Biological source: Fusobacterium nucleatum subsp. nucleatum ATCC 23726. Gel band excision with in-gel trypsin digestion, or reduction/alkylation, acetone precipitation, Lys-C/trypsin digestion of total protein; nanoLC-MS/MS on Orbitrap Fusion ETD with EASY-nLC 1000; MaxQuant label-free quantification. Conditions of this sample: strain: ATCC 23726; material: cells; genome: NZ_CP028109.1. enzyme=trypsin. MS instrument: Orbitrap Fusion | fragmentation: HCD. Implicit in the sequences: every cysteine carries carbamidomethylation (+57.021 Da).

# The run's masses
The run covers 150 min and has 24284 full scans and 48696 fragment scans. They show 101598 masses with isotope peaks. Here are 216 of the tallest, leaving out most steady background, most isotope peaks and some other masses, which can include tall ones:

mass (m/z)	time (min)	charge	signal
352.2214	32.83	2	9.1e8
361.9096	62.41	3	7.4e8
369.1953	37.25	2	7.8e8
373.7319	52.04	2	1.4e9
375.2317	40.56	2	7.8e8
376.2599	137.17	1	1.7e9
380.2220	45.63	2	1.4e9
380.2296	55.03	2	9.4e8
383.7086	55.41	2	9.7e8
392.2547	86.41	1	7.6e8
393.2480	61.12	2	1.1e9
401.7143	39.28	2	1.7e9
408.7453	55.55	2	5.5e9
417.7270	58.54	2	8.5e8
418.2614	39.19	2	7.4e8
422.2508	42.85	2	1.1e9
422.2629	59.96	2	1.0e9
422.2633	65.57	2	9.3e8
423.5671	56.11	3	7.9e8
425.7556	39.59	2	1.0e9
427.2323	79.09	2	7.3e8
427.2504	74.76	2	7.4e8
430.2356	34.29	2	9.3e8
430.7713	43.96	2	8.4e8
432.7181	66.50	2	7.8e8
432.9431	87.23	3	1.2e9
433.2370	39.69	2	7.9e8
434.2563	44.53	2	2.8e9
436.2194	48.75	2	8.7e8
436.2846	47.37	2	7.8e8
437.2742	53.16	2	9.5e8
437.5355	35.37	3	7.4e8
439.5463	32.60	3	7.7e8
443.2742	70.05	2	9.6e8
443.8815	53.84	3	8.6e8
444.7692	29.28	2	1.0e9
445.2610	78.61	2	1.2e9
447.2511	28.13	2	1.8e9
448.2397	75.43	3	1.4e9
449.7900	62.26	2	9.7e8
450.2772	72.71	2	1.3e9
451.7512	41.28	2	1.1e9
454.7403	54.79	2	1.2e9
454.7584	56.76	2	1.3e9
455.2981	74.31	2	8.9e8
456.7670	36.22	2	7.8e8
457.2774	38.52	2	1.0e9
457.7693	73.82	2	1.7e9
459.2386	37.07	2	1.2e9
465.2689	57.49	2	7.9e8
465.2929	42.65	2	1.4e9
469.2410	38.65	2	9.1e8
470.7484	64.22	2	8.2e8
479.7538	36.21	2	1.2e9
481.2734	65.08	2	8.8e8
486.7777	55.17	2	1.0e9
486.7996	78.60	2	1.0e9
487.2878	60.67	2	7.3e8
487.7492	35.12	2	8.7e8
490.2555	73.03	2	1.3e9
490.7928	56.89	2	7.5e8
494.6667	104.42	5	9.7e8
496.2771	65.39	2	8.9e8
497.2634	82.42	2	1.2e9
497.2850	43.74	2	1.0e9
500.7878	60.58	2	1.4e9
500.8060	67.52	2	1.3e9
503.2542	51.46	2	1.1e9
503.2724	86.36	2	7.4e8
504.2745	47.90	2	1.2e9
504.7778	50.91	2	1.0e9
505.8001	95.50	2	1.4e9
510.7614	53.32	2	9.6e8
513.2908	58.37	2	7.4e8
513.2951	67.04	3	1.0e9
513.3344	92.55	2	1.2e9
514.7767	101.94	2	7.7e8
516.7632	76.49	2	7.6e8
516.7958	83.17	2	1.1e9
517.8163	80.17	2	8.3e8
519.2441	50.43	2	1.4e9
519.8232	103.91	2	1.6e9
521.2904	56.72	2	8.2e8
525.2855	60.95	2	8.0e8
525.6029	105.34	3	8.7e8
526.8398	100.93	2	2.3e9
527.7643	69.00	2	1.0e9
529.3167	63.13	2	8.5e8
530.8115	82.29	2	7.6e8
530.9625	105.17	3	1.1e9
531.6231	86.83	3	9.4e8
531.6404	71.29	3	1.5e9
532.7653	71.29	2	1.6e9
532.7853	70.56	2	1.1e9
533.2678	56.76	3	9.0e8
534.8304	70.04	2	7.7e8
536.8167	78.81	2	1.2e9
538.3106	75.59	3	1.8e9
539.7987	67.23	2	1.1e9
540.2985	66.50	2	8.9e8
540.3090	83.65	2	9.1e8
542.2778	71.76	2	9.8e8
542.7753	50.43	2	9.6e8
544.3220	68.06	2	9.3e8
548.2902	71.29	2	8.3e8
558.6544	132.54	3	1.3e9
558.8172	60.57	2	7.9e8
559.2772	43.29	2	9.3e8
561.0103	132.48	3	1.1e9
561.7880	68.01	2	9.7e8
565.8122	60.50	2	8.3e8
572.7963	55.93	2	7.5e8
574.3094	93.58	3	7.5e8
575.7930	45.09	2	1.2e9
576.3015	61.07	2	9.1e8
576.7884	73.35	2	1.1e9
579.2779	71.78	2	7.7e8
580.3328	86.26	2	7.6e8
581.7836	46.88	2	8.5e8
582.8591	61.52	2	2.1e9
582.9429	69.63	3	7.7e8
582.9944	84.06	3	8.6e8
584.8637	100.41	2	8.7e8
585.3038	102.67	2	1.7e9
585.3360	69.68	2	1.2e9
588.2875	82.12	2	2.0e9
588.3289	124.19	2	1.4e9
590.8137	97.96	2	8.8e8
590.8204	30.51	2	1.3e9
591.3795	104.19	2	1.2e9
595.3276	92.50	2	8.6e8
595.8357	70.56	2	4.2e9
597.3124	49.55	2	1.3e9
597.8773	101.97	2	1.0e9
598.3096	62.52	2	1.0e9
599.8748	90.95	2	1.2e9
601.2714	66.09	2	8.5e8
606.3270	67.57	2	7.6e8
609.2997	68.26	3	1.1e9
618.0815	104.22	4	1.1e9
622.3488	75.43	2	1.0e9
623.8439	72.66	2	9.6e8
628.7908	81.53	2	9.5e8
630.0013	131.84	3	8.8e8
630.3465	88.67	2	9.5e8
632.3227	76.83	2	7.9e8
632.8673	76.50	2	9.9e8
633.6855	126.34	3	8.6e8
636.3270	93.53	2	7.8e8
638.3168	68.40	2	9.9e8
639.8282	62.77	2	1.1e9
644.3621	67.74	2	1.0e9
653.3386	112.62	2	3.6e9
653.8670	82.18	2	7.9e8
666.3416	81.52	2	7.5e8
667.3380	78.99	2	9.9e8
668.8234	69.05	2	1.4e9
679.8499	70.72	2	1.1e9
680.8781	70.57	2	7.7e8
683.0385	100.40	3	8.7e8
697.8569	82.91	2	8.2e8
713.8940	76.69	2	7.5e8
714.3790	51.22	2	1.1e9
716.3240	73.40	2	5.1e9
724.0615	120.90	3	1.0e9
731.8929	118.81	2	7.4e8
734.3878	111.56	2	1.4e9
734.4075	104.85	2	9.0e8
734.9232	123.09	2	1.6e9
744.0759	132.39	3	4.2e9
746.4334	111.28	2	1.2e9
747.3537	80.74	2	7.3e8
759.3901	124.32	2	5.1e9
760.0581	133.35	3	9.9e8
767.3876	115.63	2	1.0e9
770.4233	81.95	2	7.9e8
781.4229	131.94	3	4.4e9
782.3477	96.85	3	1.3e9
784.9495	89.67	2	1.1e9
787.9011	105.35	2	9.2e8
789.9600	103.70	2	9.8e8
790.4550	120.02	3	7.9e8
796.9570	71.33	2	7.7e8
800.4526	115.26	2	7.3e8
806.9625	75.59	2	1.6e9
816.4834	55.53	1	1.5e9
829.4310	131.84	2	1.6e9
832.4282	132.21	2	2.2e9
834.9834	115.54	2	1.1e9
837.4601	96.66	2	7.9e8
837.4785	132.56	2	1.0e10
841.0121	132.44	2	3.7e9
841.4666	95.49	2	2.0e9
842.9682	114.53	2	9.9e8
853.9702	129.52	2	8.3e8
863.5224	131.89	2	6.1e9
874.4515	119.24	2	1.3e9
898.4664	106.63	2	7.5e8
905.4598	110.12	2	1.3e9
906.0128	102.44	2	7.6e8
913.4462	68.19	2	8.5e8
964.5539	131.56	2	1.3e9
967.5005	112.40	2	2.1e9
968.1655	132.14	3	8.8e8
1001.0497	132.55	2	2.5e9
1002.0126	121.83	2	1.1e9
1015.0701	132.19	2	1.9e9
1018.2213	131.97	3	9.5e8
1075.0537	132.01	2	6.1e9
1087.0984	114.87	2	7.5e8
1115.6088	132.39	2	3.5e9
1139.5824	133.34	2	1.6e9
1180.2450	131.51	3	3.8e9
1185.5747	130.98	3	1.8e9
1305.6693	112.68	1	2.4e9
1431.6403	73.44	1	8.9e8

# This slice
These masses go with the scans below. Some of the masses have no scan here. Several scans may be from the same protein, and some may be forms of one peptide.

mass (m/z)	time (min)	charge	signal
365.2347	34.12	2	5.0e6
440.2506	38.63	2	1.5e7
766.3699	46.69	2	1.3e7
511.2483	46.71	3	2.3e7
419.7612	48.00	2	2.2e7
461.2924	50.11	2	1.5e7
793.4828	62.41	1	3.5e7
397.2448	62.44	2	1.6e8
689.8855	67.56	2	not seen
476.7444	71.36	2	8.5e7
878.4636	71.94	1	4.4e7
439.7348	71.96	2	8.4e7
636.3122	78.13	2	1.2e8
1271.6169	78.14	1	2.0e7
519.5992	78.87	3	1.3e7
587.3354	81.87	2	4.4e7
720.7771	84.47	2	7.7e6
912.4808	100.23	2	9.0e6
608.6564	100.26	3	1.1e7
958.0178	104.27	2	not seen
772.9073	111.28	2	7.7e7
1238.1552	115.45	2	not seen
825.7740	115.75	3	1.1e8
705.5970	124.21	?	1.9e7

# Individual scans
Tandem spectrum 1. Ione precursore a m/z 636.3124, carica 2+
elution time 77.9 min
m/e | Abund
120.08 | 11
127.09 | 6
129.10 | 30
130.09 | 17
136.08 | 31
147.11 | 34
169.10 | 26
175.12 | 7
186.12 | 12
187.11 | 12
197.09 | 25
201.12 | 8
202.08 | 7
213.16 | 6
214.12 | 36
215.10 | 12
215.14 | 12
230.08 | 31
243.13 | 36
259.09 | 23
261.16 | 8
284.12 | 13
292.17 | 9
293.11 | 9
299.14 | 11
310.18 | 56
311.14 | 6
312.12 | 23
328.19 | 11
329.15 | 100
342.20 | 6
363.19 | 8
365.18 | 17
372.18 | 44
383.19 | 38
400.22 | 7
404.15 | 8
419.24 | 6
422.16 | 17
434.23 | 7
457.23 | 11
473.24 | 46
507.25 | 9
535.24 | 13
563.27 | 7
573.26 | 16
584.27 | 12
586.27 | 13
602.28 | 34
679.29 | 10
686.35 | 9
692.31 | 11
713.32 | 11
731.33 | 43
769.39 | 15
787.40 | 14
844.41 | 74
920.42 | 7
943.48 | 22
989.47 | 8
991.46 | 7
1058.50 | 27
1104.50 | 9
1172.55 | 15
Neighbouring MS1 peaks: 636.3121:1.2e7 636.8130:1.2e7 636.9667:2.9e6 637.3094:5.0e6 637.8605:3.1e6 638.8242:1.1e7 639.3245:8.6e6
Putative peptide: VNDVLEEYYK (confidence 99%)
Labelled peaks: 129.10 is y1-H2O, 130.09 is y1-NH3, 136.08 is Imm-Y, 147.11 is y1, 186.12 is a2, 187.11 is int. DV-CO, 197.09 is b2-NH3, 202.08 is int. ND-CO, 213.16 is int. VL, 214.12 is b2, 215.10 is int. DV, 215.14 is int. LE-CO, 230.08 is int. ND, 243.13 is int. LE, 259.09 is int. EE, 292.17 is y2-H2O, 293.11 is int. EY, 310.18 is y2, 311.14 is b3-H2O, 312.12 is b3-NH3, 328.19 is int. DVL, 329.15 is b3, 342.20 is int. VLE, 372.18 is int. LEE, 404.15 is int. EEY-H2O, 422.16 is int. EEY, 457.23 is int. DVLE, 473.24 is y3, 535.24 is int. LEEY, 584.27 is y4-H2O, 602.28 is y4, 713.32 is y5-H2O, 731.33 is y5, 844.41 is y6, 943.48 is y7, 1058.50 is y8, 1172.55 is y9

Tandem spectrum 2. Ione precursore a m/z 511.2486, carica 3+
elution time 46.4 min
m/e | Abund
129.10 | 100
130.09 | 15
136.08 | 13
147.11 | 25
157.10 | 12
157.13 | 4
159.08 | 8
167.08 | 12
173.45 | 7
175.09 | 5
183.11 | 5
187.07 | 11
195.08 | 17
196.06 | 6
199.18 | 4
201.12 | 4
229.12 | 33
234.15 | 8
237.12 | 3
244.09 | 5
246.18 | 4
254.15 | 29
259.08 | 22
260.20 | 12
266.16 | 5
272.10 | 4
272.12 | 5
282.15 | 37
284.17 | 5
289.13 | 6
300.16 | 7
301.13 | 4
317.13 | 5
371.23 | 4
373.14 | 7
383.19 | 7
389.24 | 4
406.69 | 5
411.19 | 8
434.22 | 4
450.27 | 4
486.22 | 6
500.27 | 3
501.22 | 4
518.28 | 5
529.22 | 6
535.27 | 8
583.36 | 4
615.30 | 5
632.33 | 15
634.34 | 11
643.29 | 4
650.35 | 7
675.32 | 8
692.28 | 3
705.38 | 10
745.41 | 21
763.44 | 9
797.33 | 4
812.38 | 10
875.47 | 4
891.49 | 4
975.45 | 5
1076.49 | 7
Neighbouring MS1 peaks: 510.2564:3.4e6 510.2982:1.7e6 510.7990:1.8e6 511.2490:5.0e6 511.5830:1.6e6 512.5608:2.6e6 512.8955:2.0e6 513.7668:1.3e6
Putative peptide: GVDALTYHNNYHK (confidence 99%)
Labelled peaks: 129.10 is a2, 130.09 is y1-NH3, 136.08 is Imm-Y, 147.11 is y1, 157.10 is b2, 266.16 is y2-H2O, 272.12 is b3, 284.17 is y2, 300.16 is int. DAL, 406.69 is y6++, 529.22 is int. YHNN, 675.32 is y5, 812.38 is y6, 975.45 is y7, 1076.49 is y8
Looks chimeric with: KQIAEGFVK, charge 2, m/z 510.30; its peaks: 246.18 is y2, 450.27 is y4, 650.35 is y6, 763.44 is y7, 891.49 is y8

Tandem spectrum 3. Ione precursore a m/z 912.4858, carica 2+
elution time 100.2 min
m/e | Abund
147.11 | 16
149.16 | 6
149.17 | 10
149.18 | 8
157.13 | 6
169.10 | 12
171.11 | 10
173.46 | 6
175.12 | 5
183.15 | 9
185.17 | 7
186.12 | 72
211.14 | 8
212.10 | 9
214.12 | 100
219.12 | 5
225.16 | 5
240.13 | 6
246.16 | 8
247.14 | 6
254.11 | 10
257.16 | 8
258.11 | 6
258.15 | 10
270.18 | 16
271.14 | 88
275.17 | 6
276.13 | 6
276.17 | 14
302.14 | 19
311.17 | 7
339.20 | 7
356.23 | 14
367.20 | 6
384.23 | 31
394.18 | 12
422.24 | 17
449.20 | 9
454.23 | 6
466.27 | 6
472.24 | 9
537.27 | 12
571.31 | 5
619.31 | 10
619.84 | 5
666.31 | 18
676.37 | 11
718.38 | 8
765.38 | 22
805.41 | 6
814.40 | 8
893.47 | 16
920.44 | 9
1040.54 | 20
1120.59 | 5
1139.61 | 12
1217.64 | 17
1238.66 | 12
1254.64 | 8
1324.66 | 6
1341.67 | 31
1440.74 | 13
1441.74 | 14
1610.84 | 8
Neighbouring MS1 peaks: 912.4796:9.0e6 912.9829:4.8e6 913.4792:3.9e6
Putative peptide: NVGLVSDVFKVEDFQK (confidence 99%)
Labelled peaks: 147.11 is y1, 171.11 is int. GL, 186.12 is a2, 214.12 is b2, 247.14 is int. VF, 254.11 is b3-NH3, 257.16 is y2-H2O, 258.15 is y2-NH3, 270.18 is int. VGL, 271.14 is b3, 275.17 is y2, 276.13 is int. FQ, 276.17 is int. FK, 302.14 is int. VSD, 356.23 is a4, 367.20 is b4-NH3, 384.23 is b4, 422.24 is y3, 449.20 is int. SDVF, 466.27 is b5-NH3, 472.24 is int. KVED, 537.27 is y4, 619.31 is y10-NH3++, 666.31 is y5, 765.38 is y6, 893.47 is y7, 1040.54 is y8, 1139.61 is y9, 1254.64 is y10, 1341.67 is y11, 1440.74 is y12, 1441.74 is y12 13C, 1610.84 is y14

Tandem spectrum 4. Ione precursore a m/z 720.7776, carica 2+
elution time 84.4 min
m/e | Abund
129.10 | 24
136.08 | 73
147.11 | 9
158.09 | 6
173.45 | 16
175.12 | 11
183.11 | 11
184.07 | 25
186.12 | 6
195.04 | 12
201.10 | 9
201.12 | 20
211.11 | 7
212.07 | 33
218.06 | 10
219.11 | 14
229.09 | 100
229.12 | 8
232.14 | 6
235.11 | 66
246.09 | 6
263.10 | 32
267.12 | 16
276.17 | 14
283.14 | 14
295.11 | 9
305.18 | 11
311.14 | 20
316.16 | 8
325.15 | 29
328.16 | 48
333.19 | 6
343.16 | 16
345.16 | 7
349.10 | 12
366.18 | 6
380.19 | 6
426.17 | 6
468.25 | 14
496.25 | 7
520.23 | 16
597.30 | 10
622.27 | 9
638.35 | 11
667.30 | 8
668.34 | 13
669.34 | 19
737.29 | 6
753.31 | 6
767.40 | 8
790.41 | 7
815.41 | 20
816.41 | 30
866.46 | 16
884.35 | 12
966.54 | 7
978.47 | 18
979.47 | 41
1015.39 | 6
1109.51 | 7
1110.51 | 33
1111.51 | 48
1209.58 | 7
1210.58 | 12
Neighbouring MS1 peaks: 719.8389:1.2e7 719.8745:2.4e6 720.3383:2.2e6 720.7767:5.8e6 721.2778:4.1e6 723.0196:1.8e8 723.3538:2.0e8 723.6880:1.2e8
Putative peptide: DFYMGCFKEDE (confidence 99%)
Labelled peaks: 136.08 is Imm-Y, 235.11 is a2, 263.10 is b2, 349.10 is int. MGC, 426.17 is b3, 520.23 is y4, 667.30 is y5, 884.35 is y7, 1015.39 is y8
Looks chimeric with: EVNMVVEGIYSAK, charge 2, m/z 719.87; its peaks: 147.11 is y1, 229.12 is b2, 305.18 is y3, 343.16 is b3, 468.25 is y4, 638.35 is y6, 767.40 is y7, 866.46 is y8

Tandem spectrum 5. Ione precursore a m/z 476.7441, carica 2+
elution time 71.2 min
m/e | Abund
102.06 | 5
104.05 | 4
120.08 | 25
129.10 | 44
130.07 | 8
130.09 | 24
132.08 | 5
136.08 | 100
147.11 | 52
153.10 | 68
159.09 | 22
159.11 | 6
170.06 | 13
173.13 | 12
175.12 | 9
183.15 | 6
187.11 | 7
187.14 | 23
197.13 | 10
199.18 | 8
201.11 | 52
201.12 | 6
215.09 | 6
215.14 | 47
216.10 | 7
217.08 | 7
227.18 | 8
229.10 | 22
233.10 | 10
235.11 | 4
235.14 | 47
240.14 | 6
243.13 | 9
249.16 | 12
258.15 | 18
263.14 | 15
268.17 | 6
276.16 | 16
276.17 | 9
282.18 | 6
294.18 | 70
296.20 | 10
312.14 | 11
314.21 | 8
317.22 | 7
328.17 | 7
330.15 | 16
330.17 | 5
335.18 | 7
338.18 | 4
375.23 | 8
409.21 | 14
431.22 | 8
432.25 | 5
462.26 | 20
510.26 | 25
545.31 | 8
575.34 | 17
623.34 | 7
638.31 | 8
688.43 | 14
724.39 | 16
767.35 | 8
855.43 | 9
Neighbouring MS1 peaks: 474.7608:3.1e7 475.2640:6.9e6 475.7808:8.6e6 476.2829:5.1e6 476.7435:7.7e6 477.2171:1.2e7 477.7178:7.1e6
Putative peptide: PMTITDFK (confidence 99%)
Labelled peaks: 104.05 is Imm-M, 120.08 is Imm-F, 129.10 is y1-H2O, 130.09 is y1-NH3, 147.11 is y1, 201.11 is a2, 229.10 is b2, 276.17 is y2-H2O, 294.18 is y2, 312.14 is b3-H2O, 330.15 is b3, 330.17 is int. ITD, 409.21 is y3, 431.22 is int. TITD, 510.26 is y4, 623.34 is y5, 724.39 is y6, 855.43 is y7

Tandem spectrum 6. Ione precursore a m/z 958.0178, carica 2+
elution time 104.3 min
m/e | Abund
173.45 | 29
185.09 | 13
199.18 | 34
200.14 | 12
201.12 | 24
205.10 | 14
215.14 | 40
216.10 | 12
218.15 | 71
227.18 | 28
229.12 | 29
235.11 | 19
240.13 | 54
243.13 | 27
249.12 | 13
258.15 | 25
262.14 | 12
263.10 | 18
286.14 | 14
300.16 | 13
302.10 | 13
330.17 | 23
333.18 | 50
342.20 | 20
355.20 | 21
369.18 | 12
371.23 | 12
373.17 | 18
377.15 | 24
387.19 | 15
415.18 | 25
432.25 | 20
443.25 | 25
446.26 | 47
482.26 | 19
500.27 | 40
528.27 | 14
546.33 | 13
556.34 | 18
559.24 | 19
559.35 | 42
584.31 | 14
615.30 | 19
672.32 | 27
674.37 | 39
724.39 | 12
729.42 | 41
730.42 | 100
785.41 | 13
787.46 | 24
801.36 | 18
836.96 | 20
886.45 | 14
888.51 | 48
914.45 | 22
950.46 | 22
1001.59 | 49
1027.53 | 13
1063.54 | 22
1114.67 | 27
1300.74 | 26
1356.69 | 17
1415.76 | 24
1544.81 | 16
Putative peptide: IEKEDGEILTLDILDAK (confidence 99%)
Labelled peaks: 199.18 is int. IL-CO, 200.14 is y2-H2O, 201.12 is y2-NH3, 215.14 is a2, 218.15 is y2, 227.18 is int. IL, 229.12 is int. LD, 240.13 is int. EK-H2O, 243.13 is b2, 258.15 is int. EK, 300.16 is int. GEI, 302.10 is int. EDG, 330.17 is int. TLD, 333.18 is y3, 342.20 is int. LDI, 369.18 is int. EKE-H2O, 371.23 is b3, 373.17 is int. KED, 387.19 is int. EKE, 415.18 is int. DGEI, 443.25 is int. LTLD, 446.26 is y4, 482.26 is b4-H2O, 500.27 is b4, 559.35 is y5, 615.30 is b5, 672.32 is b6, 674.37 is y6, 787.46 is y7, 801.36 is b7, 836.96 is y15++, 886.45 is a8, 888.51 is y8, 914.45 is b8, 1001.59 is y9, 1027.53 is b9, 1114.67 is y10, 1300.74 is y12, 1356.69 is b12, 1415.76 is y13, 1544.81 is y14

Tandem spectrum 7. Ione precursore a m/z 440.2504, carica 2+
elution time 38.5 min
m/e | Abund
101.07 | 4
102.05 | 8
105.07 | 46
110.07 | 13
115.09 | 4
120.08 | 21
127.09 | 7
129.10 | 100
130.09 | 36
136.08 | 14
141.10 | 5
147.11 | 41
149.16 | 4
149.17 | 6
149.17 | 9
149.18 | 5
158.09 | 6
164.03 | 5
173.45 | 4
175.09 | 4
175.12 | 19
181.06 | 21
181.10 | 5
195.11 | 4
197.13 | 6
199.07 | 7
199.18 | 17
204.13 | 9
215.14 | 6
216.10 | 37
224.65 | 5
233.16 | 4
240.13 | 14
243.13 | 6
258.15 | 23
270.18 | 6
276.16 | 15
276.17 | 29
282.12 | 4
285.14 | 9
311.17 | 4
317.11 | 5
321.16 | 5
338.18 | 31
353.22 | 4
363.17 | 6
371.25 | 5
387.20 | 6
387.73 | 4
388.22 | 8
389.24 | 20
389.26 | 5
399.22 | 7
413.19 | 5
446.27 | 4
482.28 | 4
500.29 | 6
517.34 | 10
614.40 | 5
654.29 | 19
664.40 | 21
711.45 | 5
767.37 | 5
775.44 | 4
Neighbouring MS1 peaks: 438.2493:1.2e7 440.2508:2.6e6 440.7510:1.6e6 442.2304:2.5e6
Putative peptide: SQFKIEK (confidence 99%)
Labelled peaks: 101.07 is Imm-Q, 102.05 is Imm-E, 120.08 is Imm-F, 129.10 is y1-H2O, 130.09 is y1-NH3, 147.11 is y1, 199.07 is b2-NH3, 216.10 is b2, 258.15 is y2-H2O, 276.16 is y2, 363.17 is b3, 387.73 is y6-H2O++, 388.22 is y6-NH3++, 389.24 is y3, 517.34 is y4, 664.40 is y5, 775.44 is y6-NH3

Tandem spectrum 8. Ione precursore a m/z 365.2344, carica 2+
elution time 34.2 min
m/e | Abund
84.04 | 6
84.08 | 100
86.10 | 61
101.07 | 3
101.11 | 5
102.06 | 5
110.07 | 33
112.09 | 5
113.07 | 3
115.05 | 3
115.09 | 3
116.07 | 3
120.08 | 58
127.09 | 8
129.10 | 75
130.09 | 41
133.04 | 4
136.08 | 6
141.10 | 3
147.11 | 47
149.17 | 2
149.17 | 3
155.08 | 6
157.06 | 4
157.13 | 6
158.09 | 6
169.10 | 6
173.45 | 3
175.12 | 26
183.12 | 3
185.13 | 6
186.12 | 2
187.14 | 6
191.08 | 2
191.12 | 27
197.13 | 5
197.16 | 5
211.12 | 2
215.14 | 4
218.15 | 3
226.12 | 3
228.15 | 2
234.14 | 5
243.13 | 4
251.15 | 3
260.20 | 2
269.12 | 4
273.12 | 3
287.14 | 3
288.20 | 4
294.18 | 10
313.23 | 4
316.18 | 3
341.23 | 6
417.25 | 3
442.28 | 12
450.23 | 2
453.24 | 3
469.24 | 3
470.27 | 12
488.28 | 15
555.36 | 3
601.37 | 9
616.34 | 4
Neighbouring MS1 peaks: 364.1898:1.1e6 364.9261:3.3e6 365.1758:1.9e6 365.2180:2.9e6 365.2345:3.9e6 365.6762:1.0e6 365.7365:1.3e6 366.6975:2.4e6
Putative peptide: KILNGGK (confidence 50%)
Labelled peaks: 84.08 is Imm-K-NH3, 86.10 is Imm-L/I, 101.11 is a1, 129.10 is y1-H2O, 130.09 is y1-NH3, 147.11 is y1, 186.12 is y2-H2O, 488.28 is y5, 601.37 is y6

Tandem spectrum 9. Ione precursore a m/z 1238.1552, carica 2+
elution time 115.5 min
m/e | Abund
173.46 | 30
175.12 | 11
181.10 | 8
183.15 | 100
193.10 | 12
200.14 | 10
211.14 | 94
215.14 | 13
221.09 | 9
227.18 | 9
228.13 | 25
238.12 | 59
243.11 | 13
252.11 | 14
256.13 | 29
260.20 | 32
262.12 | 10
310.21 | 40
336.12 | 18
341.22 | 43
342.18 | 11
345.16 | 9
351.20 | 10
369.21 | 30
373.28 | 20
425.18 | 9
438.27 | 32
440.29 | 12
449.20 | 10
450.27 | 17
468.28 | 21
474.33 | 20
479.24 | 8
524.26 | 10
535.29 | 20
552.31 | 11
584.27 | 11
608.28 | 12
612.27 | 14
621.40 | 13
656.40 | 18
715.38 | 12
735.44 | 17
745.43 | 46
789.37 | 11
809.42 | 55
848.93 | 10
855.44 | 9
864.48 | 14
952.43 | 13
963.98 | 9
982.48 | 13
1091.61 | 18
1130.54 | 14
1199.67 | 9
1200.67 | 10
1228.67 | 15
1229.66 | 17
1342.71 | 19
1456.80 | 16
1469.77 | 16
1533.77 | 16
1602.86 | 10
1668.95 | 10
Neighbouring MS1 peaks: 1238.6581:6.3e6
Putative peptide: GTPIVQNYFLNHNIENFTLLK (confidence 99%)
Labelled peaks: 228.13 is a3, 238.12 is b3-H2O, 256.13 is b3, 260.20 is y2, 310.21 is int. PIV, 341.22 is a4, 342.18 is int. VQN, 351.20 is b4-H2O, 369.21 is b4, 373.28 is y3, 425.18 is int. NYF, 438.27 is int. PIVQ, 440.29 is a5, 450.27 is b5-H2O, 468.28 is b5, 474.33 is y4, 479.24 is int. LNHN, 552.31 is int. PIVQN, 621.40 is y5, 715.38 is int. PIVQNY, 735.44 is y6, 855.44 is b8-H2O, 864.48 is y7, 1091.61 is y9, 1228.67 is y10, 1229.66 is y10 13C, 1342.71 is y11, 1602.86 is y13

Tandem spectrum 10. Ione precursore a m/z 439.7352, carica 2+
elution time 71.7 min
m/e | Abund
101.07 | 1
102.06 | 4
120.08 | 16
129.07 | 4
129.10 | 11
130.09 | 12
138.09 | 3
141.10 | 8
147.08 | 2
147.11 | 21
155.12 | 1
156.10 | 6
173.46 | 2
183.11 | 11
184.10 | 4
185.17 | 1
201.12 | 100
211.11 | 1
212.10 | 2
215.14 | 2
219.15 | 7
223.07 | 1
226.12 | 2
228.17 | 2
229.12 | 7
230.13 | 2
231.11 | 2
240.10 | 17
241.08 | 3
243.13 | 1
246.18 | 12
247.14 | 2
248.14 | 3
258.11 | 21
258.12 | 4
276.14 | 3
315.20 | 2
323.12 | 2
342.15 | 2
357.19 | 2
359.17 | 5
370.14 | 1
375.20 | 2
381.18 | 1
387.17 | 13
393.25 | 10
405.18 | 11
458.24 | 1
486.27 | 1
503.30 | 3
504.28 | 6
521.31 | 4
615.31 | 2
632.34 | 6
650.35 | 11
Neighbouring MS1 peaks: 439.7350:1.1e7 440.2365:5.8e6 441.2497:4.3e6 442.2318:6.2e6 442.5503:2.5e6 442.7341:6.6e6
Putative peptide: DLEQFVK (confidence 99%)
Labelled peaks: 101.07 is Imm-Q, 102.06 is Imm-E, 120.08 is Imm-F, 129.10 is y1-H2O, 130.09 is y1-NH3, 147.11 is y1, 201.12 is a2, 211.11 is b2-H2O, 215.14 is int. LE-CO, 219.15 is int. FV-CO, 228.17 is y2-H2O, 229.12 is b2, 240.10 is int. EQ-H2O, 243.13 is int. LE, 246.18 is y2, 247.14 is int. FV, 248.14 is int. QF-CO, 258.11 is int. EQ, 276.14 is int. QF, 375.20 is int. QFV, 387.17 is int. EQF-H2O, 393.25 is y3, 405.18 is int. EQF, 503.30 is y4-H2O, 504.28 is y4-NH3, 521.31 is y4, 632.34 is y5-H2O, 650.35 is y5

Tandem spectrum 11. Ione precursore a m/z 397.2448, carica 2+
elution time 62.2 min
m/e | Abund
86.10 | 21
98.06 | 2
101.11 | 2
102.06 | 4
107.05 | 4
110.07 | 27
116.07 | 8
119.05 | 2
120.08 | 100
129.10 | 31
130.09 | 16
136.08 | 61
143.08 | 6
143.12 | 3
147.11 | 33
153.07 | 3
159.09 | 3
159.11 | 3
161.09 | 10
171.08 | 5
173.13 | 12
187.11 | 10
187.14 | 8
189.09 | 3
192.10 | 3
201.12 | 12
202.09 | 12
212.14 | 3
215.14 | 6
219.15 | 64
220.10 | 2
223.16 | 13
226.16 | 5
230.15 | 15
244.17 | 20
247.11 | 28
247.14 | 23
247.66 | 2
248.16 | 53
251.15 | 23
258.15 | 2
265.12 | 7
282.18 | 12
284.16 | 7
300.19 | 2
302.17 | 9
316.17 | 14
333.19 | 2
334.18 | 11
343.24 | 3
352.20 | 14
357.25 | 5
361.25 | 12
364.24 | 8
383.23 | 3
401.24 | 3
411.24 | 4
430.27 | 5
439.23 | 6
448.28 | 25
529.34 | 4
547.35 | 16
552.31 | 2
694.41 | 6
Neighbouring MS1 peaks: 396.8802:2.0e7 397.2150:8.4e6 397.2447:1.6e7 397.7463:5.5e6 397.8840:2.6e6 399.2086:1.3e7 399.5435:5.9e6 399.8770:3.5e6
Putative peptide: VFVSLTK (confidence 99%)
Labelled peaks: 86.10 is Imm-L/I, 101.11 is Imm-K, 120.08 is Imm-F, 129.10 is y1-H2O, 130.09 is y1-NH3, 147.11 is y1, 159.11 is int. VS-CO, 173.13 is int. SL-CO, 187.11 is int. VS, 187.14 is int. LT-CO, 201.12 is int. SL, 215.14 is int. LT, 219.15 is a2, 230.15 is y2-H2O, 247.14 is b2, 248.16 is y2, 282.18 is int. VSL-H2O, 284.16 is int. SLT-H2O, 300.19 is int. VSL, 302.17 is int. SLT, 316.17 is int. FVS-H2O, 334.18 is int. FVS, 343.24 is y3-H2O, 361.25 is y3, 401.24 is int. VSLT, 430.27 is y4-H2O, 448.28 is y4, 529.34 is y5-H2O, 547.35 is y5, 694.41 is y6

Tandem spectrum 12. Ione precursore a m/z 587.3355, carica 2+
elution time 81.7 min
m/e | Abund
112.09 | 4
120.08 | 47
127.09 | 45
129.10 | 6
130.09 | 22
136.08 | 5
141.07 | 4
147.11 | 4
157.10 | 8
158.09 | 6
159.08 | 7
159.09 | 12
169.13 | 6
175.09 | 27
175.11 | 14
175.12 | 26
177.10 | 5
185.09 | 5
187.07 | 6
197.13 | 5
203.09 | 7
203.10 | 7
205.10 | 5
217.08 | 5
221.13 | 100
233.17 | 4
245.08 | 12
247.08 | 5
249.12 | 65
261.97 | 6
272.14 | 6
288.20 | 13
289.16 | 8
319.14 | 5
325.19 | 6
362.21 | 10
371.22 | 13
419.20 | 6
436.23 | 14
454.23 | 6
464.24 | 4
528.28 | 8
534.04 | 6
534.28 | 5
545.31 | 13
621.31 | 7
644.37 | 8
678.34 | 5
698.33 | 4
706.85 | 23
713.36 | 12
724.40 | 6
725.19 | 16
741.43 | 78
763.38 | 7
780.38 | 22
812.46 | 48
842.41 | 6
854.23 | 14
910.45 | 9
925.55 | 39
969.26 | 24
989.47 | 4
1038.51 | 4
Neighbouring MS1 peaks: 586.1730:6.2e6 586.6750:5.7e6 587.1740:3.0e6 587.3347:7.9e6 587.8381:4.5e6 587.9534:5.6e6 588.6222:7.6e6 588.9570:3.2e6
Putative peptide: TFIAPVQELR (confidence 99%)
Labelled peaks: 112.09 is Imm-R-NH3, 120.08 is Imm-F, 158.09 is y1-NH3, 169.13 is int. PV-CO, 175.12 is y1, 197.13 is int. PV, 221.13 is a2, 249.12 is b2, 288.20 is y2, 325.19 is int. PVQ, 362.21 is b3, 371.22 is y6++, 454.23 is int. PVQE, 528.28 is y4-NH3, 545.31 is y4, 644.37 is y5, 724.40 is y6-NH3, 741.43 is y6, 812.46 is y7, 925.55 is y8

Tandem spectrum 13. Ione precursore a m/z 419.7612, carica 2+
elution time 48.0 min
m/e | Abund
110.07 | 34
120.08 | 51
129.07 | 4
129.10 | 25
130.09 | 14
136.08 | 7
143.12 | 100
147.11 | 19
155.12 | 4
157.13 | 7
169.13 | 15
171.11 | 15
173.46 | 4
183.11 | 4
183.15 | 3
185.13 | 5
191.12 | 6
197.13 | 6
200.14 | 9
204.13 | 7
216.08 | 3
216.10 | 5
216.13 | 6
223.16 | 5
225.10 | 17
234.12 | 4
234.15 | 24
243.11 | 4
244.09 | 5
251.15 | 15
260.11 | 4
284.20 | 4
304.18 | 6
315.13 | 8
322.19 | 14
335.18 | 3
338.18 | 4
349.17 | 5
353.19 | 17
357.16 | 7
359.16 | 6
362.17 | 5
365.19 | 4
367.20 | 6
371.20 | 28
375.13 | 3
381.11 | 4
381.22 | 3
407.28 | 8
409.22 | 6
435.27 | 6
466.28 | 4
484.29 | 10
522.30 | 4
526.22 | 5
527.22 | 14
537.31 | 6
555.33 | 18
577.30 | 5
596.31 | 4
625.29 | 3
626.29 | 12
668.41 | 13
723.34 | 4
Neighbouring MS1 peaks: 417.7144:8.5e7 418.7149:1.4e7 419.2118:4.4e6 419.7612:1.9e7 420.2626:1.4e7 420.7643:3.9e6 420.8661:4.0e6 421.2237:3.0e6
Putative peptide: GILALHSK (confidence 99%)
Labelled peaks: 110.07 is Imm-H, 129.10 is y1-H2O, 130.09 is y1-NH3, 143.12 is a2, 147.11 is y1, 157.13 is int. LA-CO, 171.11 is b2, 185.13 is int. LA, 216.13 is y2-H2O, 223.16 is int. LH-CO, 225.10 is int. HS, 234.15 is y2, 251.15 is int. LH, 284.20 is b3, 322.19 is int. ALH, 338.18 is int. LHS, 353.19 is y3-H2O, 371.20 is y3, 409.22 is int. ALHS, 435.27 is int. LALH, 466.28 is y4-H2O, 484.29 is y4, 537.31 is y5-H2O, 555.33 is y5, 668.41 is y6

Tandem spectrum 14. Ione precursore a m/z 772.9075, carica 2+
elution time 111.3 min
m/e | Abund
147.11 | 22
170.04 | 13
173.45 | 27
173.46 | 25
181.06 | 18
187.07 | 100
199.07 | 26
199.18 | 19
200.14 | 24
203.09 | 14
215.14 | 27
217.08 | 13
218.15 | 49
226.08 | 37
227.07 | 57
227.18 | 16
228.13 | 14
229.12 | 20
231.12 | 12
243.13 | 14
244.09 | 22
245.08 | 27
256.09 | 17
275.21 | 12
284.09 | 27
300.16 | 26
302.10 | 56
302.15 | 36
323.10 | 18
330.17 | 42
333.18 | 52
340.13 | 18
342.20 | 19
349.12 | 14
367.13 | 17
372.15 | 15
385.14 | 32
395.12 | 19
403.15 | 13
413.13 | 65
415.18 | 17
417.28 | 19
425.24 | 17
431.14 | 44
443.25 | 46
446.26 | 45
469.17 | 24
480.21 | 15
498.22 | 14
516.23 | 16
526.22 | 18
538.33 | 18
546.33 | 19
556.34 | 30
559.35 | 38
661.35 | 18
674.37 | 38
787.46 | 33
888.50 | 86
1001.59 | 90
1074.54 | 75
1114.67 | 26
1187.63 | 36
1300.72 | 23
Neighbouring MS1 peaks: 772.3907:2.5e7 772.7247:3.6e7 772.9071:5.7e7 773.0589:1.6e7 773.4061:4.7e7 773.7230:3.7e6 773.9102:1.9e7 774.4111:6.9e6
Against scan 6, the neutral mass is about 370.22 Da lighter. Recurring here: that scan's y3, y4, y5, y6, y7, y8, y9 and y10. Moved by the same mass: that scan's b5 to 245.08 (b2 here), b6 to 302.10 (b3 here), b7 to 431.14 (b4 here).
Putative peptide: EDGEILTLDILDAK (confidence 99%)
Labelled peaks: 147.11 is y1, 187.07 is int. GE, 199.18 is int. IL-CO, 200.14 is y2-H2O, 215.14 is int. LT, 217.08 is a2, 218.15 is y2, 227.07 is b2-H2O, 227.18 is int. IL, 229.12 is int. LD, 243.13 is int. EI, 245.08 is b2, 284.09 is b3-H2O, 300.16 is int. GEI, 302.10 is b3, 330.17 is int. TLD, 333.18 is y3, 342.20 is int. LDI, 403.15 is a4, 413.13 is b4-H2O, 415.18 is int. DGEI, 431.14 is b4, 443.25 is int. LTLD, 446.26 is y4, 526.22 is b5-H2O, 559.35 is y5, 674.37 is y6, 787.46 is y7, 888.50 is y8, 1001.59 is y9, 1114.67 is y10
Looks chimeric with: ENNEQVMAVLIGENLDEAAKK, charge 3, m/z 772.39; its peaks: 244.09 is b2, 275.21 is y2, 417.28 is y4, 546.33 is y5, 661.35 is y6, 1074.54 is y10, 1187.63 is y11, 1300.72 is y12

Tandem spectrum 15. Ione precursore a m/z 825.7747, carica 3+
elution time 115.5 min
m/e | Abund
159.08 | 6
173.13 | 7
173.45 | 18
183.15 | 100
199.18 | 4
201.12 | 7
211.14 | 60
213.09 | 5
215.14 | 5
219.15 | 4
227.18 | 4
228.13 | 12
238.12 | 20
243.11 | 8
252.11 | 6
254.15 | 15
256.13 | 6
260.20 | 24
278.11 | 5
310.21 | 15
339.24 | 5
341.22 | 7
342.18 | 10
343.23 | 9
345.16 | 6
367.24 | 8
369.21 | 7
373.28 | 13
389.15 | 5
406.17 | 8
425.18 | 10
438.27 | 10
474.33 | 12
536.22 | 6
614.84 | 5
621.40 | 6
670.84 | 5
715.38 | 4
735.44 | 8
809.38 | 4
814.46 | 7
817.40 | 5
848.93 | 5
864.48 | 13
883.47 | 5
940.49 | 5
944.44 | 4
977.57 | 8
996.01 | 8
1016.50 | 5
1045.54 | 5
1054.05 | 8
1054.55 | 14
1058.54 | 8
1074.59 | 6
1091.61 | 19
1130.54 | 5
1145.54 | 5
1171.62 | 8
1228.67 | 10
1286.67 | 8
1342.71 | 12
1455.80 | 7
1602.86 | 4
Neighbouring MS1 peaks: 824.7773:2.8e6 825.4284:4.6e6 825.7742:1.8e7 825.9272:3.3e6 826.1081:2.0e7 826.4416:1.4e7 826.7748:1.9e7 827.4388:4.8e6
Same neutral mass as scan 9, at another charge and at about the same time. The peaks in common include scan 9's y4, y5, y6, y7, y9, y10, y11 and y13.
Putative peptide: GTPIVQNYFLNHNIENFTLLK (confidence 99%)
Labelled peaks: 159.08 is b2, 228.13 is a3, 238.12 is b3-H2O, 256.13 is b3, 260.20 is y2, 310.21 is int. PIV, 341.22 is a4, 342.18 is int. VQN, 369.21 is b4, 373.28 is y3, 406.17 is int. QNY, 425.18 is int. NYF, 438.27 is int. PIVQ, 474.33 is y4, 614.84 is y10++, 621.40 is y5, 715.38 is int. PIVQNY, 735.44 is y6, 864.48 is y7, 883.47 is y14++, 940.49 is y15++, 977.57 is y8, 996.01 is y16-NH3++, 1045.54 is y17-NH3++, 1054.05 is y17++, 1054.55 is y17++ 13C, 1074.59 is y9-NH3, 1091.61 is y9, 1228.67 is y10, 1342.71 is y11, 1455.80 is y12, 1602.86 is y13

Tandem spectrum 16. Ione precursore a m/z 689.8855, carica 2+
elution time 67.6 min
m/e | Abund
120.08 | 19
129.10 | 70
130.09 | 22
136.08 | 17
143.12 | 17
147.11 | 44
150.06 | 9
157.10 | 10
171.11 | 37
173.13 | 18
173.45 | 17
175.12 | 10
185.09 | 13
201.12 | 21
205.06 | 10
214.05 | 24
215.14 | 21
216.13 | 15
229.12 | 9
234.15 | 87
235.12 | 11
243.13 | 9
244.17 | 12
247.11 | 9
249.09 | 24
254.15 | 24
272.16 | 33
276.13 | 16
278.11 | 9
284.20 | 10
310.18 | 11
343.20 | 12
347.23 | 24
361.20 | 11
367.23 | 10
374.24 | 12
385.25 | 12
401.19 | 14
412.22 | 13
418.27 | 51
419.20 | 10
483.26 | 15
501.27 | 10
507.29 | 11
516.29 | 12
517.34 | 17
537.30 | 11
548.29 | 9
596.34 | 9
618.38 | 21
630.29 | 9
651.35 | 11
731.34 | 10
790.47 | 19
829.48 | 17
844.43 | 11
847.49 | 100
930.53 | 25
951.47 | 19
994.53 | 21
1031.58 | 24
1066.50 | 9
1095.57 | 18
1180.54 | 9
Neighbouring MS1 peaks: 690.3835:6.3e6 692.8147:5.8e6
Putative peptide: IGITM(+15.99)GTATVAISK (confidence 99%)
Labelled peaks: 129.10 is y1-H2O, 130.09 is y1-NH3, 143.12 is a2, 147.11 is y1, 171.11 is b2, 205.06 is int. M(+15.99)G, 215.14 is int. IT, 216.13 is y2-H2O, 234.15 is y2, 249.09 is int. TM(+15.99), 254.15 is int. GIT-H2O, 272.16 is int. GIT, 284.20 is b3, 343.20 is int. ATVA, 347.23 is y3, 367.23 is b4-H2O, 385.25 is b4, 418.27 is y4, 419.20 is int. GITM(+15.99), 516.29 is y11-CH4SO++, 517.34 is y5, 548.29 is y11++, 618.38 is y6, 790.47 is y8, 829.48 is y9-H2O, 844.43 is b9-H2O, 847.49 is y9, 930.53 is y10-CH4SO, 994.53 is y10, 1031.58 is y11-CH4SO, 1095.57 is y11
Looks chimeric with: VTNDGGWNYNIK, charge 2, m/z 690.83; its peaks: 201.12 is b2, 374.24 is y3, 537.30 is y4, 651.35 is y5, 951.47 is y8, 1066.50 is y9, 1180.54 is y10

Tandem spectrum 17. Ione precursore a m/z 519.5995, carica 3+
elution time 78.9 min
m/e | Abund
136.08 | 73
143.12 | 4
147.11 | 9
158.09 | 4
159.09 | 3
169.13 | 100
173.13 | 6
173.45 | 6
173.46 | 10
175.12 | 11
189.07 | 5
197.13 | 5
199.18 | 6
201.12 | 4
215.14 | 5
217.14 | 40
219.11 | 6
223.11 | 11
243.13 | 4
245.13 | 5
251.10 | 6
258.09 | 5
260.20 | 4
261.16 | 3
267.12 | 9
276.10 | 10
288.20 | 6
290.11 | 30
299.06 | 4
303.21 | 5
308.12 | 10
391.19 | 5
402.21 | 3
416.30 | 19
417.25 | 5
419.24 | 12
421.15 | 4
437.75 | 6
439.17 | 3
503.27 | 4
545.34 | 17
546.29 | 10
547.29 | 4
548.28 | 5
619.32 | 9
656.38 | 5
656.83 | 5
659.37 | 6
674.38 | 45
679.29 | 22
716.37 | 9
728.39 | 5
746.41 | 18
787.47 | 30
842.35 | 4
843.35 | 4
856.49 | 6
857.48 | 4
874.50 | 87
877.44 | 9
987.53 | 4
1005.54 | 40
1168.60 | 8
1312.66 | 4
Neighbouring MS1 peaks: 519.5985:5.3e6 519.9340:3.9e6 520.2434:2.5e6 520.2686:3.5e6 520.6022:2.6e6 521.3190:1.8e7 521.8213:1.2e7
Putative peptide: LMGSYMSIEEIRK (confidence 99%)
Labelled peaks: 136.08 is Imm-Y, 147.11 is y1, 173.13 is int. SI-CO, 189.07 is int. MG, 201.12 is int. SI, 215.14 is int. IE-CO, 217.14 is a2, 223.11 is int. SY-CO, 243.13 is int. IE, 245.13 is b2, 251.10 is int. SY, 258.09 is int. MGS-H2O, 276.10 is int. MGS, 290.11 is int. GSY-H2O, 303.21 is y2, 308.12 is int. GSY, 416.30 is y3, 437.75 is y7++, 439.17 is int. MGSY, 503.27 is y8++, 545.34 is y4, 619.32 is y10-H2O++, 656.38 is y5-H2O, 656.83 is y11++, 674.38 is y5, 787.47 is y6, 856.49 is y7-H2O, 857.48 is y7-NH3, 874.50 is y7, 987.53 is y8-H2O, 1005.54 is y8, 1168.60 is y9, 1312.66 is y11

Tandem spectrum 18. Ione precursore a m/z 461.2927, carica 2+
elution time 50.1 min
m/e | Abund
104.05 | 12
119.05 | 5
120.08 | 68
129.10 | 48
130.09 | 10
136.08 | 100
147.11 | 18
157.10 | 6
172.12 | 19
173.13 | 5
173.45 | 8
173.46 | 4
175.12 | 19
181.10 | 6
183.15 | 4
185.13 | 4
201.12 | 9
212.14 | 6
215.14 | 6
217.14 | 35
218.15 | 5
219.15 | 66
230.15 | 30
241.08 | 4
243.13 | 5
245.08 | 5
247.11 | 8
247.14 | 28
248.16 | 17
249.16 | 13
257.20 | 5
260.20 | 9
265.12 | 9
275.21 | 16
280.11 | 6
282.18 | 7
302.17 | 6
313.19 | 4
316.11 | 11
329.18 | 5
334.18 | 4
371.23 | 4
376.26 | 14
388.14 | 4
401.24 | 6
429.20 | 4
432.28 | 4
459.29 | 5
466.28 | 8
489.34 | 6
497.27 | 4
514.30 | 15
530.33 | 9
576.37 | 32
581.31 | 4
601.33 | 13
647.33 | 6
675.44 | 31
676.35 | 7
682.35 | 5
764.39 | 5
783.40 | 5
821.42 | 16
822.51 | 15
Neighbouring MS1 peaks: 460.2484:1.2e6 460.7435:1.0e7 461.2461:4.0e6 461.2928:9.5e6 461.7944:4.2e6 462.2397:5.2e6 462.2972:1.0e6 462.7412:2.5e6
Against scan 11, the neutral mass is about 128.10 Da heavier. The peaks in common include that scan's b2 and y1. Shifted by that mass: scan 11's y2 to 376.26 (y3 here), y3 to 489.34 (y4 here), y4 to 576.37 (y5 here), y5 to 675.44 (y6 here), y6 to 822.51 (y7 here).
Putative peptide: VFVSLTKK (confidence 99%)
Labelled peaks: 120.08 is Imm-F, 129.10 is y1-H2O, 130.09 is y1-NH3, 147.11 is y1, 219.15 is a2, 247.14 is b2, 257.20 is y2-H2O, 275.21 is y2, 302.17 is int. SLT, 334.18 is int. FVS, 376.26 is y3, 401.24 is int. VSLT, 489.34 is y4, 576.37 is y5, 675.44 is y6, 822.51 is y7
Looks chimeric with: VGYSPIER, charge 2, m/z 460.75; its peaks: 157.10 is b2, 175.12 is y1, 514.30 is y4, 601.33 is y5, 764.39 is y6, 821.42 is y7

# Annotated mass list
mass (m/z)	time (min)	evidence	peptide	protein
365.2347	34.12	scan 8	KILNGGK (uncertain)	purF, if the peptide is right
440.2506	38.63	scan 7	SQFKIEK	Transcriptional regulator, MarR family (D5RAU5)
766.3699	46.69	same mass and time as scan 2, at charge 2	GVDALTYHNNYHK	Transcriptional regulator, MarR family (D5RAU5)
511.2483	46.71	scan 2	GVDALTYHNNYHK	Transcriptional regulator, MarR family (D5RAU5)
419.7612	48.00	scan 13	GILALHSK	purF
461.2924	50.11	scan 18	VFVSLTKK	Transcriptional regulator, MarR family (D5RAU5)
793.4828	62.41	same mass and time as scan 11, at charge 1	VFVSLTK	Transcriptional regulator, MarR family (D5RAU5)
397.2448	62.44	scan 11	VFVSLTK	Transcriptional regulator, MarR family (D5RAU5)
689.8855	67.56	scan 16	IGITM(+15.99)GTATVAISK	Transcriptional regulator, MarR family (D5RAU5)
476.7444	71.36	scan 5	PMTITDFK	Transcriptional regulator, MarR family (D5RAU5)
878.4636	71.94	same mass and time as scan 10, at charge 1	DLEQFVK	Transcriptional regulator, MarR family (D5RAU5)
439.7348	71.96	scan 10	DLEQFVK	Transcriptional regulator, MarR family (D5RAU5)
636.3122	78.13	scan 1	VNDVLEEYYK	Transcriptional regulator, MarR family (D5RAU5)
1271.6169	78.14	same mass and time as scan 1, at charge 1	VNDVLEEYYK	Transcriptional regulator, MarR family (D5RAU5)
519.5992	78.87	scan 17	LMGSYMSIEEIRK	purF
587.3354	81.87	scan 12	TFIAPVQELR	purF
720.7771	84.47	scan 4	DFYMGCFKEDE	purF
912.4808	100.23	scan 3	NVGLVSDVFKVEDFQK	purF
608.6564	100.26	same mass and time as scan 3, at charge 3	NVGLVSDVFKVEDFQK	purF
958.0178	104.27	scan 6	IEKEDGEILTLDILDAK	Transcriptional regulator, MarR family (D5RAU5)
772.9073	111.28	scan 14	EDGEILTLDILDAK	Transcriptional regulator, MarR family (D5RAU5)
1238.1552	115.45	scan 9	GTPIVQNYFLNHNIENFTLLK	Transcriptional regulator, MarR family (D5RAU5)
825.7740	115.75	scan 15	GTPIVQNYFLNHNIENFTLLK	Transcriptional regulator, MarR family (D5RAU5)
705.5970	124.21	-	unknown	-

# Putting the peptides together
- Scans 1, 2, 5, 6, 7, 9, 10, 11, 14, 15, 16 and 18: 11 peptides of Transcriptional regulator, MarR family (HMPREF0397_0330, D5RAU5). These scans cover residues 8-17, 60-73, 92-112, 126-132, 150-157, 169-189 and 197-217 of its 225 residues.
- Scans 3, 4, 12, 13 and 17: 5 peptides of Amidophosphoribosyltransferase (purF, D5RA29). These scans cover residues 2-9, 54-69, 320-329, 402-414 and 438-448 of its 448 residues. Scan 8 may belong here too.